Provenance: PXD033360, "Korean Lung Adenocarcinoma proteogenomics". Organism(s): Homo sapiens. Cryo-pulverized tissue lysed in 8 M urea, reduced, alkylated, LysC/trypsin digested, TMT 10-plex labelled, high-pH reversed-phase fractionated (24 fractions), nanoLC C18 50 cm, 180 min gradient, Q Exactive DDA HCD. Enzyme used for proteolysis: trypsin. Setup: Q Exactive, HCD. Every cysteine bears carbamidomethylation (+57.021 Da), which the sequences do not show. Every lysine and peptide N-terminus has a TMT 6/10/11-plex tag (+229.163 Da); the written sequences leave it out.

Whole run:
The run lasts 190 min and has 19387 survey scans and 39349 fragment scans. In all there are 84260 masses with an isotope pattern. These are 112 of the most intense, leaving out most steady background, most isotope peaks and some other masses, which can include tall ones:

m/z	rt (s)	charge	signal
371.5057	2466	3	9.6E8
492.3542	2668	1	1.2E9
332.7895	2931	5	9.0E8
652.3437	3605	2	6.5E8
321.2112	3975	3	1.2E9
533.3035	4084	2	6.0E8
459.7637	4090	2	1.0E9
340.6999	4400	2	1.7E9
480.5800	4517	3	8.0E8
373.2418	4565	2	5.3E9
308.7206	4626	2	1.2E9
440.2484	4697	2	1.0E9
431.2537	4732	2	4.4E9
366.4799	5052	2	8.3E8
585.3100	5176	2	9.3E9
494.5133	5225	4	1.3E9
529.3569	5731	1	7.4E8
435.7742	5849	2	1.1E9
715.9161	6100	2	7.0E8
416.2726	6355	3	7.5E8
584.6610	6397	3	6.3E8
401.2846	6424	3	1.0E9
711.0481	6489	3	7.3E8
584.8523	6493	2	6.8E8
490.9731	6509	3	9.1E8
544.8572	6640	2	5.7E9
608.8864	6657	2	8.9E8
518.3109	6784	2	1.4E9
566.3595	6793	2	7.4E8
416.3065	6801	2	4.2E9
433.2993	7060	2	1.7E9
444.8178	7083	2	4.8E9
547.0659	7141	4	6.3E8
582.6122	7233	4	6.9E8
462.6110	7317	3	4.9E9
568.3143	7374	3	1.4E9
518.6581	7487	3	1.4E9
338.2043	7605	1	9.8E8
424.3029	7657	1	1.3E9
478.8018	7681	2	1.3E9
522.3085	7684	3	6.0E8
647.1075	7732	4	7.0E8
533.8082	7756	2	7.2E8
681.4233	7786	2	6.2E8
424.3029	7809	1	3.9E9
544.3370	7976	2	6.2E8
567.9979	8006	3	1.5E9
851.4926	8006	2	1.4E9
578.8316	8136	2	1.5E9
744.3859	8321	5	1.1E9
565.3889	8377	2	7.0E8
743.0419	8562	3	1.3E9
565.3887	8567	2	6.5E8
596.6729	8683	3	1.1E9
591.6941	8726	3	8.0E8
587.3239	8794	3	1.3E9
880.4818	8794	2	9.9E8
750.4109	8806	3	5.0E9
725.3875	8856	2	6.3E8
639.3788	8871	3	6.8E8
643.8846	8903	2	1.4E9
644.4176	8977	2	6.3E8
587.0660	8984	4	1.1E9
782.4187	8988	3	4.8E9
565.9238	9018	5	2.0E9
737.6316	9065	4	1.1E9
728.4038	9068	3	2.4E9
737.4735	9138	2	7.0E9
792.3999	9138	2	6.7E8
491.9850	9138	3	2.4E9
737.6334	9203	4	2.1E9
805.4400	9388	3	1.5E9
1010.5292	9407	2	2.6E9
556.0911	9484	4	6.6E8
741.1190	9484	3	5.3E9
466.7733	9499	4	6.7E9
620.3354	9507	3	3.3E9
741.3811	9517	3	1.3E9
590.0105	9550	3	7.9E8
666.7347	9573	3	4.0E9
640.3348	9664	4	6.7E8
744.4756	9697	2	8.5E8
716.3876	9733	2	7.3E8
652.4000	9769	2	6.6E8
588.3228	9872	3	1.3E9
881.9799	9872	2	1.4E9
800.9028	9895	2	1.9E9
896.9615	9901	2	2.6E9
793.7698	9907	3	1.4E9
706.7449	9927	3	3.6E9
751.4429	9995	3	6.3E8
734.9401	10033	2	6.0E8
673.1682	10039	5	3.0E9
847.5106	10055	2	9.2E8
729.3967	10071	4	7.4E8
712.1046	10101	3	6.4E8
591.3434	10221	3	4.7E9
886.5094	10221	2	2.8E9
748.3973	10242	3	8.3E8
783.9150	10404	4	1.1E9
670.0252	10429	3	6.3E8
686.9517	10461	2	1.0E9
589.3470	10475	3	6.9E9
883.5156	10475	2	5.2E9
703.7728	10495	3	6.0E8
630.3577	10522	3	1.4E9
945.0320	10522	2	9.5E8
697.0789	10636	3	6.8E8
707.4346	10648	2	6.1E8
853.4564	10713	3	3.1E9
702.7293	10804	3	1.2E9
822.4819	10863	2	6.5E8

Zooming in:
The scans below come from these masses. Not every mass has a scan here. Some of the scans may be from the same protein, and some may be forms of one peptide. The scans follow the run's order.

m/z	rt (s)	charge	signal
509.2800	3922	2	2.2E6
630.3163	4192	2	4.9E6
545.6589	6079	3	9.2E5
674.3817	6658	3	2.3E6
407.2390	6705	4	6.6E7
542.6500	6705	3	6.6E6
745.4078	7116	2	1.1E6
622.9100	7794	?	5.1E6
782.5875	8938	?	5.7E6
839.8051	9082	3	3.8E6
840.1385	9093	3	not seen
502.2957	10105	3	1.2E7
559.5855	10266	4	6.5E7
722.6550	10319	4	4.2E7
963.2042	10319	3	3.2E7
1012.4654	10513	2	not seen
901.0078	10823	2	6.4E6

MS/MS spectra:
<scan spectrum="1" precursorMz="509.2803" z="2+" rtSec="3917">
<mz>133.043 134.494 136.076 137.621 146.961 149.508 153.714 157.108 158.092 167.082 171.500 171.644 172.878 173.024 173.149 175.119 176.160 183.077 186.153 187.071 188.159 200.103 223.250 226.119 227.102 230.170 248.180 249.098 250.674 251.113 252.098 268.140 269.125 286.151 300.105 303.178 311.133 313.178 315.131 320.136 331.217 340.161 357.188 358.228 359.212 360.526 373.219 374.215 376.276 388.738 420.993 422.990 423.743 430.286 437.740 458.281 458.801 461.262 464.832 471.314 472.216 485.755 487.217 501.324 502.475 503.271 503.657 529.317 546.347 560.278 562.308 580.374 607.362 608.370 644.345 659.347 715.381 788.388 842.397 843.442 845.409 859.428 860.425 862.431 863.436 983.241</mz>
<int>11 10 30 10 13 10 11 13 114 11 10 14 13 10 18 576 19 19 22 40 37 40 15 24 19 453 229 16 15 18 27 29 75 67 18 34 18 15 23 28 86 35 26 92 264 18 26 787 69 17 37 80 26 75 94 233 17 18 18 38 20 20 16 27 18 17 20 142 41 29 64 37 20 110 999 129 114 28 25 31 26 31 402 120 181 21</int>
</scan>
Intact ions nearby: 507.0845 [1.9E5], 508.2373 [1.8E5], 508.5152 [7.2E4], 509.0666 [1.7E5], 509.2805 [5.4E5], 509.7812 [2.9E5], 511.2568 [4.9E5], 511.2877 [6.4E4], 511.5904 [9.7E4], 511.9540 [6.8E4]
Ranking:
1) EVADAQR, 0.99
Protein: Cingulin (CGN, Q9P2M7)
Assigned peaks: 175.119 [y1] | 303.178 [y2] | 374.215 [y3] | 560.278 [y5] | 659.347 [y6] | 359.212 [b1] | 458.281 [b2] | 529.317 [b3] | 644.345 [b4] | 715.381 [b5] | 843.442 [b6] | 157.108 [y1-18] | 158.092 [y1-17] | 286.151 [y2-17] | 357.188 [y3-17] | 472.216 [y4-17] | 331.217 [a1] | 430.286 [a2] | 501.324 [a3] | 187.071 [int(AD)] | 200.103 [int(AQ)] | 315.131 [int(DAQ)] | 230.170 [intact tag]

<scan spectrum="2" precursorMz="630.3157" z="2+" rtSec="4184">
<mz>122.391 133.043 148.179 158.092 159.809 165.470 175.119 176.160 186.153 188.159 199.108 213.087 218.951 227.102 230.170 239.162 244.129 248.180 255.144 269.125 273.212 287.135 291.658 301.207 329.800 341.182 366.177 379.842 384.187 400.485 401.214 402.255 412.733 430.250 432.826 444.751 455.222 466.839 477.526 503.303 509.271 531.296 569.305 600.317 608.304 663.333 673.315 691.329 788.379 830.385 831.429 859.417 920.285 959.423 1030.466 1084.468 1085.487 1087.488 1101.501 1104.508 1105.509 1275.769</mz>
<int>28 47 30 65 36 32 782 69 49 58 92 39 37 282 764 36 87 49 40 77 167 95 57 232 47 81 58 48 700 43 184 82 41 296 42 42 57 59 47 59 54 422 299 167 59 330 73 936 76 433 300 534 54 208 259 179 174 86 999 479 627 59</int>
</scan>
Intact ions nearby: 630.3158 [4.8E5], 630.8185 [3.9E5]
Ranking:
1) AETCPAPER, 0.99
Protein: Unconventional myosin-Ic (MYO1C, O00159)
Assigned peaks: 175.119 [y1] | 401.214 [y3] | 569.305 [y5] | 830.385 [y7] | 959.423 [y8] | 301.207 [b1] | 430.250 [b2] | 531.296 [b3] | 691.329 [b4] | 788.379 [b5] | 859.417 [b6] | 158.092 [y1-17] | 287.135 [y2-17] | 384.187 [y3-17] | 455.222 [y4-17] | 673.315 [b4-18] | 273.212 [a1] | 402.255 [a2] | 503.303 [a3] | 663.333 [a4] | 199.108 [int(PE-28)] | 227.102 [int(PE)] | 133.043 [Imm-C(cam)] | 230.170 [intact tag]

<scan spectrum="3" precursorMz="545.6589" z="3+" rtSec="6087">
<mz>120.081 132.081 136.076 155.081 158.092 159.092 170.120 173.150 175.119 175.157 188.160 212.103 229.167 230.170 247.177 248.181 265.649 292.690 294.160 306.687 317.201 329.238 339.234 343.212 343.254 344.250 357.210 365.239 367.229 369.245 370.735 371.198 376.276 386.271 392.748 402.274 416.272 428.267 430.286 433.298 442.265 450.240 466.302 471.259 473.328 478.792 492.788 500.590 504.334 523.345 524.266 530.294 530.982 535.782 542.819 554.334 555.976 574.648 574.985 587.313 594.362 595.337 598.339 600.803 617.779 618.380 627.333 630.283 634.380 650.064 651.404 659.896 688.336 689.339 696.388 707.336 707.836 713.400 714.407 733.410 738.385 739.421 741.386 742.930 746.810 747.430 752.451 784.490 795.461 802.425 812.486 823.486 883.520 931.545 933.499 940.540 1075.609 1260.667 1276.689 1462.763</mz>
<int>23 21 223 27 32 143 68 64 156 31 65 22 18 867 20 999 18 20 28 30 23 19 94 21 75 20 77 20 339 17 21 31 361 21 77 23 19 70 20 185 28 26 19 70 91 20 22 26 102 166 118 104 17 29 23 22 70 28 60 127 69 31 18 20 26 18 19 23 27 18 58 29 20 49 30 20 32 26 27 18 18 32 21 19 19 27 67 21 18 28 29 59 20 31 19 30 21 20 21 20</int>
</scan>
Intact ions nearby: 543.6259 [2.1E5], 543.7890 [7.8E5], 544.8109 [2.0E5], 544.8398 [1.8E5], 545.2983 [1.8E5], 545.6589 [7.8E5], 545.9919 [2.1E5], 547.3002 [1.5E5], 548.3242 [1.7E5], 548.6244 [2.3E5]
Ranking:
1) RPETVATQFK, 0.99
Protein: Unconventional myosin-Ic (MYO1C, O00159)
Assigned peaks: 376.276 [y1] | 523.345 [y2] | 651.404 [y3] | 752.451 [y4] | 823.486 [y5] | 386.271 [b1] | 306.687 [b3^2] | 357.210 [b4^2] | 812.486 [b5] | 883.520 [b6] | 442.265 [b6^2] | 492.788 [b7^2] | 634.380 [y3-17] | 466.302 [b2-17] | 594.362 [b3-18] | 595.337 [b3-17] | 696.388 [b4-17] | 795.461 [b5-17] | 784.490 [a5] | 120.081 [Imm-F] | 230.170 [intact tag]

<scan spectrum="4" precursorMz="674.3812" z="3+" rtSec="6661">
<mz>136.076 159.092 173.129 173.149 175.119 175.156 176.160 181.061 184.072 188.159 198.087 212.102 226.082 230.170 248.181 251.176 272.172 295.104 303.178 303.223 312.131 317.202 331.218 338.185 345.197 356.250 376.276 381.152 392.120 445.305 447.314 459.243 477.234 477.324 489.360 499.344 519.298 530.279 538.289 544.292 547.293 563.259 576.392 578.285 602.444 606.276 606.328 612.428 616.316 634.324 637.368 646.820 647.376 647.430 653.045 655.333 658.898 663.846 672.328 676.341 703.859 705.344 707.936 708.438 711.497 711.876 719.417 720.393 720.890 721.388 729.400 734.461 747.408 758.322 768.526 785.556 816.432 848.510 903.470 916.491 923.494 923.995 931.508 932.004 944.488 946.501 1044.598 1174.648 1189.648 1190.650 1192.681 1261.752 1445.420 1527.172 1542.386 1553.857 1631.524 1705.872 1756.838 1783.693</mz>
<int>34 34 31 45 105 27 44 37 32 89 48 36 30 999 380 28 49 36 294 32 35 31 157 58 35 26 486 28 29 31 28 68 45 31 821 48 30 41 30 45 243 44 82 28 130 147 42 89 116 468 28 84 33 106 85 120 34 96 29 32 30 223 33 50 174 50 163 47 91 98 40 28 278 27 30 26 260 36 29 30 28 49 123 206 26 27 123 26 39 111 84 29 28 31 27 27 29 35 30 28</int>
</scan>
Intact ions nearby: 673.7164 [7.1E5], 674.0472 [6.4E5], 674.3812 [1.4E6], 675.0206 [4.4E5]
Ranking:
1) SCEVPTRLNSASLK picked at isotope +1, 0.99
Protein: Complement decay-accelerating factor (CD55, P08174)
Assigned peaks: 376.276 [y1] | 489.360 [y2] | 576.392 [y3] | 647.430 [y4] | 734.461 [y5] | 848.510 [y6] | 707.936 [y11^2] | 317.202 [b1] | 477.234 [b2] | 606.276 [b3] | 705.344 [b4] | 530.279 [b7^2] | 578.285 [a3] | 230.170 [intact tag] | 708.438 [y11^2 13C]

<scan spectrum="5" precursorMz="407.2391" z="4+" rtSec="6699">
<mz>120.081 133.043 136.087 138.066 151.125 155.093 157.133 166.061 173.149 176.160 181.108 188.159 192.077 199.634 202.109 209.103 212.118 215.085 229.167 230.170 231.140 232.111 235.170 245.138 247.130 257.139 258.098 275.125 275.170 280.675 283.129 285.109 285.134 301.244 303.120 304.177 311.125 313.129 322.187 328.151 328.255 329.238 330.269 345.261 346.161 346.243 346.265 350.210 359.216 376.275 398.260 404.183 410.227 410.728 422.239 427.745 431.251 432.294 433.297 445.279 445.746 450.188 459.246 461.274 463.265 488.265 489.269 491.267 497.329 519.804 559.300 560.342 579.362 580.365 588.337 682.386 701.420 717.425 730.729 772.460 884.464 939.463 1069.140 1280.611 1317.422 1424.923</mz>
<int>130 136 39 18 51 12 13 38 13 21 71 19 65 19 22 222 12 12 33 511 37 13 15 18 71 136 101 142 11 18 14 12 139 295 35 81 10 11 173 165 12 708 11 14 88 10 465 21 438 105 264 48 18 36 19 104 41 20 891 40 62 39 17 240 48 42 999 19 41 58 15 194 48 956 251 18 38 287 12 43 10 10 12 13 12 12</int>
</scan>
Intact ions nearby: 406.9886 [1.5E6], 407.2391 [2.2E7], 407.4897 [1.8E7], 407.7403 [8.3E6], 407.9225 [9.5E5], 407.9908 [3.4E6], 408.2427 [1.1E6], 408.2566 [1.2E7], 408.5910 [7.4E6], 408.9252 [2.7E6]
Ranking:
1) VCVLAHHFGK, 0.99
Protein: Hemoglobin subunit beta (HBB, P68871) (or a close relative)
Assigned peaks: 376.275 [y1] | 433.297 [y2] | 580.365 [y3] | 717.425 [y4] | 359.216 [y4^2] | 427.745 [y5^2] | 463.265 [y6^2] | 519.804 [y7^2] | 329.238 [b1] | 489.269 [b2] | 588.337 [b3] | 701.420 [b4] | 772.460 [b5] | 301.244 [a1] | 461.274 [a2] | 560.342 [a3] | 181.108 [int(AH-28)] | 209.103 [int(AH)] | 247.130 [int(HH-28)] | 257.139 [int(HF-28)] | 275.125 [int(HH)] | 285.134 [int(HF)] | 322.187 [int(LAH)] | 346.161 [int(AHH)] | 459.246 [int(LAHH)] | 120.081 [Imm-F] | 133.043 [Imm-C(cam)] | 230.170 [intact tag]

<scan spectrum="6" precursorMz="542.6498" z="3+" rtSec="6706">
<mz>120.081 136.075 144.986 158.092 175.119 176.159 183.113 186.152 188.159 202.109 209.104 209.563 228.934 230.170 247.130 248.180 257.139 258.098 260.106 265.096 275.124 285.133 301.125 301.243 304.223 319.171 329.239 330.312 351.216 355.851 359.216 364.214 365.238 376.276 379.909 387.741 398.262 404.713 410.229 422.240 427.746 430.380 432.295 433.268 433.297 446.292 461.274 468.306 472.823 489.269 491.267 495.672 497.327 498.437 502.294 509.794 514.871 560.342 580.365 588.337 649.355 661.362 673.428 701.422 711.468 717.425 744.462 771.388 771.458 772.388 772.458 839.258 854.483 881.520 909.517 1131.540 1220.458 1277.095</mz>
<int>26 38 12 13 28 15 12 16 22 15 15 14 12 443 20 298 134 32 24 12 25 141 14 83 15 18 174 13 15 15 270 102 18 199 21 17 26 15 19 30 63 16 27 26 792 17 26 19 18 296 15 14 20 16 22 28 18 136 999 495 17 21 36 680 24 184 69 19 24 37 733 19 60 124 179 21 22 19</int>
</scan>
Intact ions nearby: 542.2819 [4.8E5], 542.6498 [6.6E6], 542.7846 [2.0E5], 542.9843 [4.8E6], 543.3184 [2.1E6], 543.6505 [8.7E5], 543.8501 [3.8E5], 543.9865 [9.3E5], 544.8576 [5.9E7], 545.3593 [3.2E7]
The same neutral mass as scan 5, at another charge and at about the same time. The peaks in common include scan 5's b4, b5, y1, y2, y3, y4, y4^2 and y5^2.
Ranking:
1) VCVLAHHFGK, 0.99
Protein: Hemoglobin subunit beta (HBB, P68871) (or a close relative)
Assigned peaks: 376.276 [y1] | 433.297 [y2] | 580.365 [y3] | 717.425 [y4] | 359.216 [y4^2] | 854.483 [y5] | 427.746 [y5^2] | 649.355 [y9^2] | 329.239 [b1] | 489.269 [b2] | 588.337 [b3] | 701.422 [b4] | 772.458 [b5] | 909.517 [b6] | 301.243 [a1] | 461.274 [a2] | 560.342 [a3] | 673.428 [a4] | 744.462 [a5] | 881.520 [a6] | 209.104 [int(AH)] | 247.130 [int(HH-28)] | 257.139 [int(HF-28)] | 260.106 [int(CV)] | 275.124 [int(HH)] | 285.133 [int(HF)] | 120.081 [Imm-F] | 230.170 [intact tag]

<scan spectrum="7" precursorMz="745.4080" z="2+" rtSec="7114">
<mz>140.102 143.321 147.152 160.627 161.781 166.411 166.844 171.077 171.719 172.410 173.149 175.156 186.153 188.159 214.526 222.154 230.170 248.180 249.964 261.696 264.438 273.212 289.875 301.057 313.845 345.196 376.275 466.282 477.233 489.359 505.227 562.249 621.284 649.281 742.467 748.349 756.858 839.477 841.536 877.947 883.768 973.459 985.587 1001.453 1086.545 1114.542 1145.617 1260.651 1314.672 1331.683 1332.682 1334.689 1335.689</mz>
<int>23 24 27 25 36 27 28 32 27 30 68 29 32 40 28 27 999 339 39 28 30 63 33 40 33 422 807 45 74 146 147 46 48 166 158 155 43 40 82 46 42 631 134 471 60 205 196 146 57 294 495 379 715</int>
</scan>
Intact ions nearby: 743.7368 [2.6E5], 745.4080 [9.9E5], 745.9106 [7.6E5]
Ranking:
1) DCGSVD[Dehydrated]GVIK, 0.85
Protein: NPC intracellular cholesterol transporter 2 (NPC2, P61916)
Assigned peaks: 376.275 [y1] | 489.359 [y2] | 742.467 [y5] | 841.536 [y6] | 985.587 [y8] | 1145.617 [y9] | 345.196 [b1] | 505.227 [b2] | 562.249 [b3] | 649.281 [b4] | 748.349 [b5] | 1001.453 [b8] | 1114.542 [b9] | 477.233 [a2] | 621.284 [a4] | 973.459 [a8] | 1086.545 [a9] | 230.170 [intact tag]

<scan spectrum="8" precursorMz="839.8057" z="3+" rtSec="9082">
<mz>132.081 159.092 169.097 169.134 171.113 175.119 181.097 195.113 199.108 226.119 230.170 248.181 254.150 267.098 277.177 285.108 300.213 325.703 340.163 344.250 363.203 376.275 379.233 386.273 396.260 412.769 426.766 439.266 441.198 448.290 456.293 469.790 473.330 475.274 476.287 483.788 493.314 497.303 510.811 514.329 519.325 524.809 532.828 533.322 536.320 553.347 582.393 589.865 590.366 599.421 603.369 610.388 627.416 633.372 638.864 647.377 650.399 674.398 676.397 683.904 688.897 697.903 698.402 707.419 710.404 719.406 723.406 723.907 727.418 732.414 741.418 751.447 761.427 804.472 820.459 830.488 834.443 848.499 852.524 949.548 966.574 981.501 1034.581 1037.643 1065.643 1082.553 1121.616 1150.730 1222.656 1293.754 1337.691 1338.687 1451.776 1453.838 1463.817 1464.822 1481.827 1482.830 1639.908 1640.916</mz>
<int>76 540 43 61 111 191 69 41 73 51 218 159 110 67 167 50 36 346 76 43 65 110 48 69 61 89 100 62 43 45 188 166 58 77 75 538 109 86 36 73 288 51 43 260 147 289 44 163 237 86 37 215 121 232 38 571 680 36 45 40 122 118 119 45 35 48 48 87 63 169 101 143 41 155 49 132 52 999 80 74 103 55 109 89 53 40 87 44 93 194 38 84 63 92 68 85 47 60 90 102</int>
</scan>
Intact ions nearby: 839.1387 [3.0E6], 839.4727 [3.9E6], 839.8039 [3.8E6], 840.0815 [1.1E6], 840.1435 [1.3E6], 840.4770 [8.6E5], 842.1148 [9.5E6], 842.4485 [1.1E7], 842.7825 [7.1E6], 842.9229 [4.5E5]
Ranking:
1) RQLPQNVLDTSWPTPPPALR picked at isotope +2, 0.99
Protein: Unconventional myosin-Ic (MYO1C, O00159)
Assigned peaks: 175.119 [y1] | 456.293 [y4] | 553.347 [y5] | 277.177 [y5^2] | 650.399 [y6] | 325.703 [y6^2] | 751.447 [y7] | 848.499 [y8] | 1034.581 [y9] | 1121.616 [y10] | 1222.656 [y11] | 1337.691 [y12] | 386.273 [b1] | 514.329 [b2] | 627.416 [b3] | 852.524 [b5] | 426.766 [b5^2] | 966.574 [b6] | 483.788 [b6^2] | 1065.643 [b7] | 533.322 [b7^2] | 589.865 [b8^2] | 1293.754 [b9] | 647.377 [b9^2] | 697.903 [b10^2] | 1481.827 [b11] | 741.418 [b11^2] | 439.266 [y4-17] | 536.320 [y5-17] | 633.372 [y6-17] | 830.488 [y8-18] | 497.303 [b2-17] | 610.388 [b3-17] | 949.548 [b6-17] | 475.274 [b6-17^2] | 524.809 [b7-17^2] | 638.864 [b9-17^2] | 688.897 [b10-18^2] | 1463.817 [b11-18] | 732.414 [b11-18^2] | 599.421 [a3] | 1037.643 [a7] | 1453.838 [a11] | 169.097 [int(PA)] | 171.113 [int(PT-28)] | 181.097 [int(PT-18)] | 195.113 [int(PP)] | 199.108 [int(PT)] | 226.119 [int(PQ)] | 340.163 [int(PQN)] | 363.203 [int(PPPA)] | 379.233 [int(PPAL)] | 476.287 [int(PPPAL)] | 159.092 [Imm-W] | 230.170 [intact tag] | 590.366 [b8^2 13C] | 698.402 [b10^2 13C] | 1338.687 [y12 13C] | 1464.822 [b11-18 13C] | 1482.830 [b11 13C]

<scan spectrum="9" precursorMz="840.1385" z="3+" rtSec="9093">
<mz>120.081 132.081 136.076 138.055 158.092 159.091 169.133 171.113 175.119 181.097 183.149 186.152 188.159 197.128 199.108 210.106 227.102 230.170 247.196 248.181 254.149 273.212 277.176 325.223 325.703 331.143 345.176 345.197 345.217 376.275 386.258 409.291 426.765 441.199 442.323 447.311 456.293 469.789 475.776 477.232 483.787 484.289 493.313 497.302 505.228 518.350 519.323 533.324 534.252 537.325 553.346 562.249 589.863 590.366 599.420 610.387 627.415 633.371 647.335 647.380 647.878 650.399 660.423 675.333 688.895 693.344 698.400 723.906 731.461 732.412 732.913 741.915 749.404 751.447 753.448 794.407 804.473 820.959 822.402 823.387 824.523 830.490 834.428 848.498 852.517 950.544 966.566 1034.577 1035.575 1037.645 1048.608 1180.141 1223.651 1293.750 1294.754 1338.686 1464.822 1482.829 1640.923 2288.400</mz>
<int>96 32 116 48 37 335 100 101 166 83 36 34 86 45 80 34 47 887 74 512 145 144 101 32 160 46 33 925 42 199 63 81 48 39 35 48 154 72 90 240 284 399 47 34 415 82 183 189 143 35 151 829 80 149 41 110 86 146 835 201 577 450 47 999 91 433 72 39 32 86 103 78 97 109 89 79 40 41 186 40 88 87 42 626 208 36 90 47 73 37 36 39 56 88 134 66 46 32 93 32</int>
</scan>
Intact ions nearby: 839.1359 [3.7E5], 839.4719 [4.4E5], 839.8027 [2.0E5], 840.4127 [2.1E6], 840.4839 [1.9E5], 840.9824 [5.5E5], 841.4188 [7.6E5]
Ranking:
1) RQLPQNVLDTSWPTPPPALR picked at isotope +3, 0.99
Protein: Unconventional myosin-Ic (MYO1C, O00159)
Assigned peaks: 175.119 [y1] | 456.293 [y4] | 553.346 [y5] | 277.176 [y5^2] | 650.399 [y6] | 325.703 [y6^2] | 751.447 [y7] | 848.498 [y8] | 1034.577 [y9] | 627.415 [b3] | 852.517 [b5] | 426.765 [b5^2] | 966.566 [b6] | 483.787 [b6^2] | 533.324 [b7^2] | 589.863 [b8^2] | 1293.750 [b9] | 647.380 [b9^2] | 158.092 [y1-17] | 633.371 [y6-17] | 830.490 [y8-18] | 497.302 [b2-17] | 610.387 [b3-17] | 1048.608 [b7-17] | 688.895 [b10-18^2] | 732.412 [b11-18^2] | 599.420 [a3] | 159.091 [Imm-W] | 230.170 [intact tag] | 484.289 [b6^2 13C] | 590.366 [b8^2 13C] | 647.878 [b9^2 13C] | 732.913 [b11-18^2 13C] | 1035.575 [y9 13C] | 1294.754 [b9 13C]

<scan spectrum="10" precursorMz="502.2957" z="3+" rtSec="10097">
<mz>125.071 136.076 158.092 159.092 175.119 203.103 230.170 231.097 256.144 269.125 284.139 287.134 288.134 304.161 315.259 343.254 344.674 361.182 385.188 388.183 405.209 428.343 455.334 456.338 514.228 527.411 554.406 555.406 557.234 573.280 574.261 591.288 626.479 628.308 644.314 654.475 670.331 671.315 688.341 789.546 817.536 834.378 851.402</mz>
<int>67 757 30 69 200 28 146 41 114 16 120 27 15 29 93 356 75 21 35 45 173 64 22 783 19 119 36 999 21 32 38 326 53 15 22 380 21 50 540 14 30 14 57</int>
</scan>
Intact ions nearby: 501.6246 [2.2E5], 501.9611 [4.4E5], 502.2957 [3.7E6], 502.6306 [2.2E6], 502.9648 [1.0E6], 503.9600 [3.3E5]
Ranking:
1) LLVVYPWTQ[Deamidated]R, 0.99
Protein: Hemoglobin subunit beta (HBB, P68871) (or a close relative)
Assigned peaks: 175.119 [y1] | 304.161 [y2] | 405.209 [y3] | 591.288 [y4] | 688.341 [y5] | 344.674 [y5^2] | 851.402 [y6] | 343.254 [b1] | 456.338 [b2] | 555.406 [b3] | 654.475 [b4] | 817.536 [b5] | 158.092 [y1-17] | 287.134 [y2-17] | 388.183 [y3-17] | 573.280 [y4-18] | 574.261 [y4-17] | 670.331 [y5-18] | 671.315 [y5-17] | 834.378 [y6-17] | 315.259 [a1] | 428.343 [a2] | 527.411 [a3] | 626.479 [a4] | 789.546 [a5] | 203.103 [int(TQ[Deamidated]-28)] | 231.097 [int(TQ[Deamidated])] | 256.144 [int(PW-28)] | 284.139 [int(PW)] | 288.134 [int(WT)] | 385.188 [int(PWT)] | 514.228 [int(PWTQ[Deamidated])] | 136.076 [Imm-Y] | 159.092 [Imm-W] | 230.170 [intact tag]

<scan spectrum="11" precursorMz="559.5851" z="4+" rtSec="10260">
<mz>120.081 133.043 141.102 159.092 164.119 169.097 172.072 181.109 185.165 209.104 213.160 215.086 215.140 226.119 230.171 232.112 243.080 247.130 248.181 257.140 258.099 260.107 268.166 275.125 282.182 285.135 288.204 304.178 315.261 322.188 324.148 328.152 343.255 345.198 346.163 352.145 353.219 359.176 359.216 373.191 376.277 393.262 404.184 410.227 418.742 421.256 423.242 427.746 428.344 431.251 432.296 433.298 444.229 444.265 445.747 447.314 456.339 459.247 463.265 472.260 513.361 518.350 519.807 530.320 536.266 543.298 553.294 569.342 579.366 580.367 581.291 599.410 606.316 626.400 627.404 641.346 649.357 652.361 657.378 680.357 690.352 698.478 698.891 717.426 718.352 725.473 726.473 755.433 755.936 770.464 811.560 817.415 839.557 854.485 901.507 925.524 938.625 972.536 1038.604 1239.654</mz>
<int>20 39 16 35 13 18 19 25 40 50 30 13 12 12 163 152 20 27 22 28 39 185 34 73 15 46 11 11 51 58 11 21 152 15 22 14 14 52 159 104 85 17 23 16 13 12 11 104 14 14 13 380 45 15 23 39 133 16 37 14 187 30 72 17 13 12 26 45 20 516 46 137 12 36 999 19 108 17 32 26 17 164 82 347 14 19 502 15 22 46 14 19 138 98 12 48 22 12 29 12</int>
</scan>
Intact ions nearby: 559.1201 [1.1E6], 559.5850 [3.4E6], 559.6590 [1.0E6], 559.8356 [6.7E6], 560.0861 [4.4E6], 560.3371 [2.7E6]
Compared with scan 6, this peptide measures about 609.38 Da heavier. Shared peaks include that scan's y1, y2, y3, y4, y4^2, y5, y5^2 and y9^2. Shifted by that mass: that scan's b1 to 938.625 (b7 here).
Ranking:
1) LLGNVLVCVLAHHFGK, 0.99
Protein: Hemoglobin subunit beta (HBB, P68871) (or a close relative)
Assigned peaks: 376.277 [y1] | 433.298 [y2] | 580.367 [y3] | 717.426 [y4] | 359.216 [y4^2] | 854.485 [y5] | 427.746 [y5^2] | 925.524 [y6] | 463.265 [y6^2] | 1038.604 [y7] | 519.807 [y7^2] | 569.342 [y8^2] | 649.357 [y9^2] | 698.891 [y10^2] | 755.433 [y11^2] | 343.255 [b1] | 456.339 [b2] | 513.361 [b3] | 627.404 [b4] | 726.473 [b5] | 839.557 [b6] | 938.625 [b7] | 315.261 [a1] | 428.344 [a2] | 599.410 [a4] | 698.478 [a5] | 811.560 [a6] | 172.072 [int(GN)] | 181.109 [int(AH-28)] | 185.165 [int(VL-28)] | 209.104 [int(AH)] | 213.160 [int(VL)] | 232.112 [int(VC-28)] | 247.130 [int(HH-28)] | 257.140 [int(HF-28)] | 260.107 [int(VC)] | 275.125 [int(HH)] | 285.135 [int(HF)] | 322.188 [int(LAH)] | 346.163 [int(AHH)] | 359.176 [int(VCV)] | 373.191 [int(LVC)] | 421.256 [int(VLAH)] | 444.229 [int(CVLA)] | 459.247 [int(LAHH)] | 472.260 [int(VLVC)] | 120.081 [Imm-F] | 133.043 [Imm-C(cam)] | 230.171 [intact tag] | 755.936 [y11^2 13C]

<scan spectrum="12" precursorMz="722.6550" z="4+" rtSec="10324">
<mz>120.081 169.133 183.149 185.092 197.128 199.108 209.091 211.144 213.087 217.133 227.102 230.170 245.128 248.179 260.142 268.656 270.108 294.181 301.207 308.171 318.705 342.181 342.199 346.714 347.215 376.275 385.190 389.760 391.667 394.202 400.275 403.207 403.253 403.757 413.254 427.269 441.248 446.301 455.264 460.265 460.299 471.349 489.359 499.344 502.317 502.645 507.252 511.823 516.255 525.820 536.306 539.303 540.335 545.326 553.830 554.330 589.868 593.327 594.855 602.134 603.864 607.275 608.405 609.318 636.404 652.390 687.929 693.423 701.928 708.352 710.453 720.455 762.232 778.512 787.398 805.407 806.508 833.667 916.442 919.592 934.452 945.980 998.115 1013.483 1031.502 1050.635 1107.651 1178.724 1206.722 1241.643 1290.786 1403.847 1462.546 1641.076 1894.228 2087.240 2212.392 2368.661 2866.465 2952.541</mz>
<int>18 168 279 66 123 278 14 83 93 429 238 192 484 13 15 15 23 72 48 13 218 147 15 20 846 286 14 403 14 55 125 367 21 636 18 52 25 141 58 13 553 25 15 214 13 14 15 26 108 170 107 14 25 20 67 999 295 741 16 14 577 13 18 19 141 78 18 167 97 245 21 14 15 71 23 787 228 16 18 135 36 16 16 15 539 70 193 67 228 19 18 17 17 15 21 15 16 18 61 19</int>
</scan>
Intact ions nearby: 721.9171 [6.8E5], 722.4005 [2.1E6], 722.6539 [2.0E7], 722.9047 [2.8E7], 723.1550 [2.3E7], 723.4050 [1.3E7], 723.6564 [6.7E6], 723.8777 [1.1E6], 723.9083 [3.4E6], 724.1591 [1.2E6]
Ranking:
1) AVVHGILMGVPVPFPIPEPDGCK, 0.99
Protein: NPC intracellular cholesterol transporter 2 (NPC2, P61916)
Assigned peaks: 376.275 [y1] | 536.306 [y2] | 268.656 [y2^2] | 593.327 [y3] | 708.352 [y4] | 805.407 [y5] | 403.207 [y5^2] | 934.452 [y6] | 1031.502 [y7] | 516.255 [y7^2] | 1241.643 [y9] | 301.207 [b1] | 400.275 [b2] | 499.344 [b3] | 636.404 [b4] | 318.705 [b4^2] | 693.423 [b5] | 347.215 [b5^2] | 806.508 [b6] | 403.757 [b6^2] | 919.592 [b7] | 460.299 [b7^2] | 1050.635 [b8] | 525.820 [b8^2] | 1107.651 [b9] | 554.330 [b9^2] | 1206.722 [b10] | 603.864 [b10^2] | 652.390 [b11^2] | 701.928 [b12^2] | 260.142 [y2-17^2] | 787.398 [y5-18] | 394.202 [y5-18^2] | 916.442 [y6-18] | 1013.483 [y7-18] | 507.252 [y7-18^2] | 545.326 [b9-18^2] | 594.855 [b10-18^2] | 471.349 [a3] | 608.405 [a4] | 778.512 [a6] | 1178.724 [a10] | 169.133 [int(VP-28)] | 183.149 [int(PI-28)] | 185.092 [int(PD-28)] | 197.128 [int(VP)] | 199.108 [int(PE-28)] | 209.091 [int(PE-18)] | 211.144 [int(PI)] | 213.087 [int(PD)] | 217.133 [int(PF-28)] | 227.102 [int(PE)] | 245.128 [int(PF)] | 270.108 [int(PDG)] | 294.181 [int(PVP)] | 308.171 [int(HGI)] | 342.181 [int(PFP)] | 385.190 [int(MGVP)] | 441.248 [int(PVPF)] | 455.264 [int(PFPI)] | 120.081 [Imm-F] | 230.170 [intact tag]

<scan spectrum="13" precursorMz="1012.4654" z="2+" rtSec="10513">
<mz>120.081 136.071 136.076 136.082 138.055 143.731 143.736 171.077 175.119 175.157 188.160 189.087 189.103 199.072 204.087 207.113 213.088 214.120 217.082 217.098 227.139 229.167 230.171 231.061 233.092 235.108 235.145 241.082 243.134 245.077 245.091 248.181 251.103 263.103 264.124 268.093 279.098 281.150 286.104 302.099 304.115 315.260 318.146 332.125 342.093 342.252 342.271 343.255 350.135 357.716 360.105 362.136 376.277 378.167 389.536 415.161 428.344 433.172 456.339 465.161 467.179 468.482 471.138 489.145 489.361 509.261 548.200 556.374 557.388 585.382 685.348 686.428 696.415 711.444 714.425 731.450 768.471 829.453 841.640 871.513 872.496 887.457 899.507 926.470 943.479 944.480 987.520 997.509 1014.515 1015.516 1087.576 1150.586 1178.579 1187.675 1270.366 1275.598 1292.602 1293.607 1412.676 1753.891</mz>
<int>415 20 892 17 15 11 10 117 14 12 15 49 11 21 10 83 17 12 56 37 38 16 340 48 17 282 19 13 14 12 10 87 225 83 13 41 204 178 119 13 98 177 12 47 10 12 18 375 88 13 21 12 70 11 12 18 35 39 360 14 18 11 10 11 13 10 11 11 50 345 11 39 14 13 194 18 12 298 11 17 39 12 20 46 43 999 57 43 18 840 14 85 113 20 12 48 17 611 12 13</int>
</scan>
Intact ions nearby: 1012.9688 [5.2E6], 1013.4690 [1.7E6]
Ranking:
1) IIEEDDAYDFSTDYV, 0.99
Protein: Guanine nucleotide-binding protein-like 3 (GNL3, Q9BVP2)
Assigned peaks: 281.150 [y2] | 343.255 [b1] | 456.339 [b2] | 585.382 [b3] | 714.425 [b4] | 829.453 [b5] | 944.480 [b6] | 1015.516 [b7] | 1178.579 [b8] | 1293.607 [b9] | 378.167 [y3-18] | 696.415 [b4-18] | 926.470 [b6-18] | 997.509 [b7-18] | 1275.598 [b9-18] | 315.260 [a1] | 428.344 [a2] | 557.388 [a3] | 686.428 [a4] | 987.520 [a7] | 1150.586 [a8] | 171.077 [int(ST-18)] | 189.087 [int(ST)] | 199.072 [int(TD-18)] | 207.113 [int(AY-28)] | 217.082 [int(TD)] | 231.061 [int(DD)] | 235.108 [int(AY)] | 243.134 [int(IE)] | 245.077 [int(ED)] | 251.103 [int(YD-28)] | 263.103 [int(DF)] | 279.098 [int(YD)] | 286.104 [int(STD-18)] | 302.099 [int(DDA)] | 304.115 [int(STD)] | 342.093 [int(EDD-18)] | 350.135 [int(DAY)] | 360.105 [int(EDD)] | 465.161 [int(DDAY)] | 467.179 [int(STDY)] | 489.145 [int(EEDD)] | 120.081 [Imm-F] | 136.076 [Imm-Y] | 230.171 [intact tag]

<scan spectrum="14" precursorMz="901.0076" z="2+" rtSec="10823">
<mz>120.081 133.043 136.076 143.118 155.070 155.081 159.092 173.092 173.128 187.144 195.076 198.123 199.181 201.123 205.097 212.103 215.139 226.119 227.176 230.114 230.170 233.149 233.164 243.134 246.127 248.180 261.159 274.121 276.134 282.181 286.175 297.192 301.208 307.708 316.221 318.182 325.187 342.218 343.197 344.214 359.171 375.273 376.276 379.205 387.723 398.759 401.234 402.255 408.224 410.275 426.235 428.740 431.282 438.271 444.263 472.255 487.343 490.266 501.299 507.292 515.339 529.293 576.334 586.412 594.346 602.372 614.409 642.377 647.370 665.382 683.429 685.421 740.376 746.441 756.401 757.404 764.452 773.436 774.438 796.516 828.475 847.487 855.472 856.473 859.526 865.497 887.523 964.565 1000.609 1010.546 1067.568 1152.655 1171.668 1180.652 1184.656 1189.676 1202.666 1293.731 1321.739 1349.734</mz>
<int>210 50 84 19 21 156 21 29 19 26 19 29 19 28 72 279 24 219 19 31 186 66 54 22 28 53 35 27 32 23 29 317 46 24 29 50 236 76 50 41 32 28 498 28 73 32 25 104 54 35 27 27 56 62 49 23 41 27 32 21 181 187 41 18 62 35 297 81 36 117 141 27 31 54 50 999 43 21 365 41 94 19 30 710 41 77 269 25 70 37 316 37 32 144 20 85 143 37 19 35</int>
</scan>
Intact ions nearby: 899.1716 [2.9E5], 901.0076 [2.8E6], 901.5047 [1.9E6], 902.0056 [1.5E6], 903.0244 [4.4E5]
Ranking:
1) NGQIDVPGGILFGATI, 0.99
Protein: Complement decay-accelerating factor (CD55, P08174)
Assigned peaks: 233.149 [y2] | 344.214 [b1] | 401.234 [b2] | 529.293 [b3] | 642.377 [b4] | 757.404 [b5] | 856.473 [b6] | 1010.546 [b8] | 1067.568 [b9] | 1180.652 [b10] | 1293.731 [b11] | 215.139 [y2-18] | 286.175 [y3-18] | 343.197 [y4-18] | 490.266 [y5-18] | 740.376 [b5-17] | 316.221 [a1] | 501.299 [a3] | 828.475 [a6] | 1152.655 [a10] | 212.103 [int(PGG)] | 230.114 [int(GAT)] | 276.134 [int(FGA)] | 318.182 [int(LFG)] | 325.187 [int(PGGI)] | 438.271 [int(PGGIL)] | 120.081 [Imm-F] | 230.170 [intact tag]

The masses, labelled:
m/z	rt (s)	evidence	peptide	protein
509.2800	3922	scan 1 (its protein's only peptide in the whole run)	EVADAQR	CGN (rests on one peptide)
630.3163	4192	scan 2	AETCPAPER	MYO1C
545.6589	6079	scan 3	RPETVATQFK	MYO1C
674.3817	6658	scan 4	SCEVPTRLNSASLK picked at isotope +1	CD55
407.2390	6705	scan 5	VCVLAHHFGK	HBB (or a close relative)
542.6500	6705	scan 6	VCVLAHHFGK	HBB (or a close relative)
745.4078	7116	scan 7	DCGSVD[Dehydrated]GVIK	NPC2
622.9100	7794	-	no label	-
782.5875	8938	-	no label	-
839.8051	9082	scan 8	RQLPQNVLDTSWPTPPPALR picked at isotope +2	MYO1C
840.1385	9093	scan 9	RQLPQNVLDTSWPTPPPALR picked at isotope +3	MYO1C
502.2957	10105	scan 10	LLVVYPWTQ[Deamidated]R	HBB (or a close relative)
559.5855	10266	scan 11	LLGNVLVCVLAHHFGK	HBB (or a close relative)
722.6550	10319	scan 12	AVVHGILMGVPVPFPIPEPDGCK	NPC2
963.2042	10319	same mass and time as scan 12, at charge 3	AVVHGILMGVPVPFPIPEPDGCK	NPC2
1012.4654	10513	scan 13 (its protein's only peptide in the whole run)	IIEEDDAYDFSTDYV	GNL3 (rests on one peptide)
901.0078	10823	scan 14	NGQIDVPGGILFGATI	CD55

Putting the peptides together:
- Scans 2, 3, 8 and 9: 3 peptides of Unconventional myosin-Ic (MYO1C, O00159). These scans cover residues 158-166, 596-605 and 822-841 of its 1063 residues.
- Scans 4 and 14: 2 peptides of Complement decay-accelerating factor (CD55, P08174). These scans cover residues 97-110 and 171-186 of its 381 residues.
- Scans 5, 6, 10 and 11: 3 peptides of Hemoglobin subunit beta (HBB, P68871). These scans cover residues 32-41 and 106-121 of its 147 residues. 1 of the peptides could also come from a close relative.
- Scans 7 and 12: 2 peptides of NPC intracellular cholesterol transporter 2 (NPC2, P61916). These scans cover residues 26-35 and 72-94 of its 151 residues.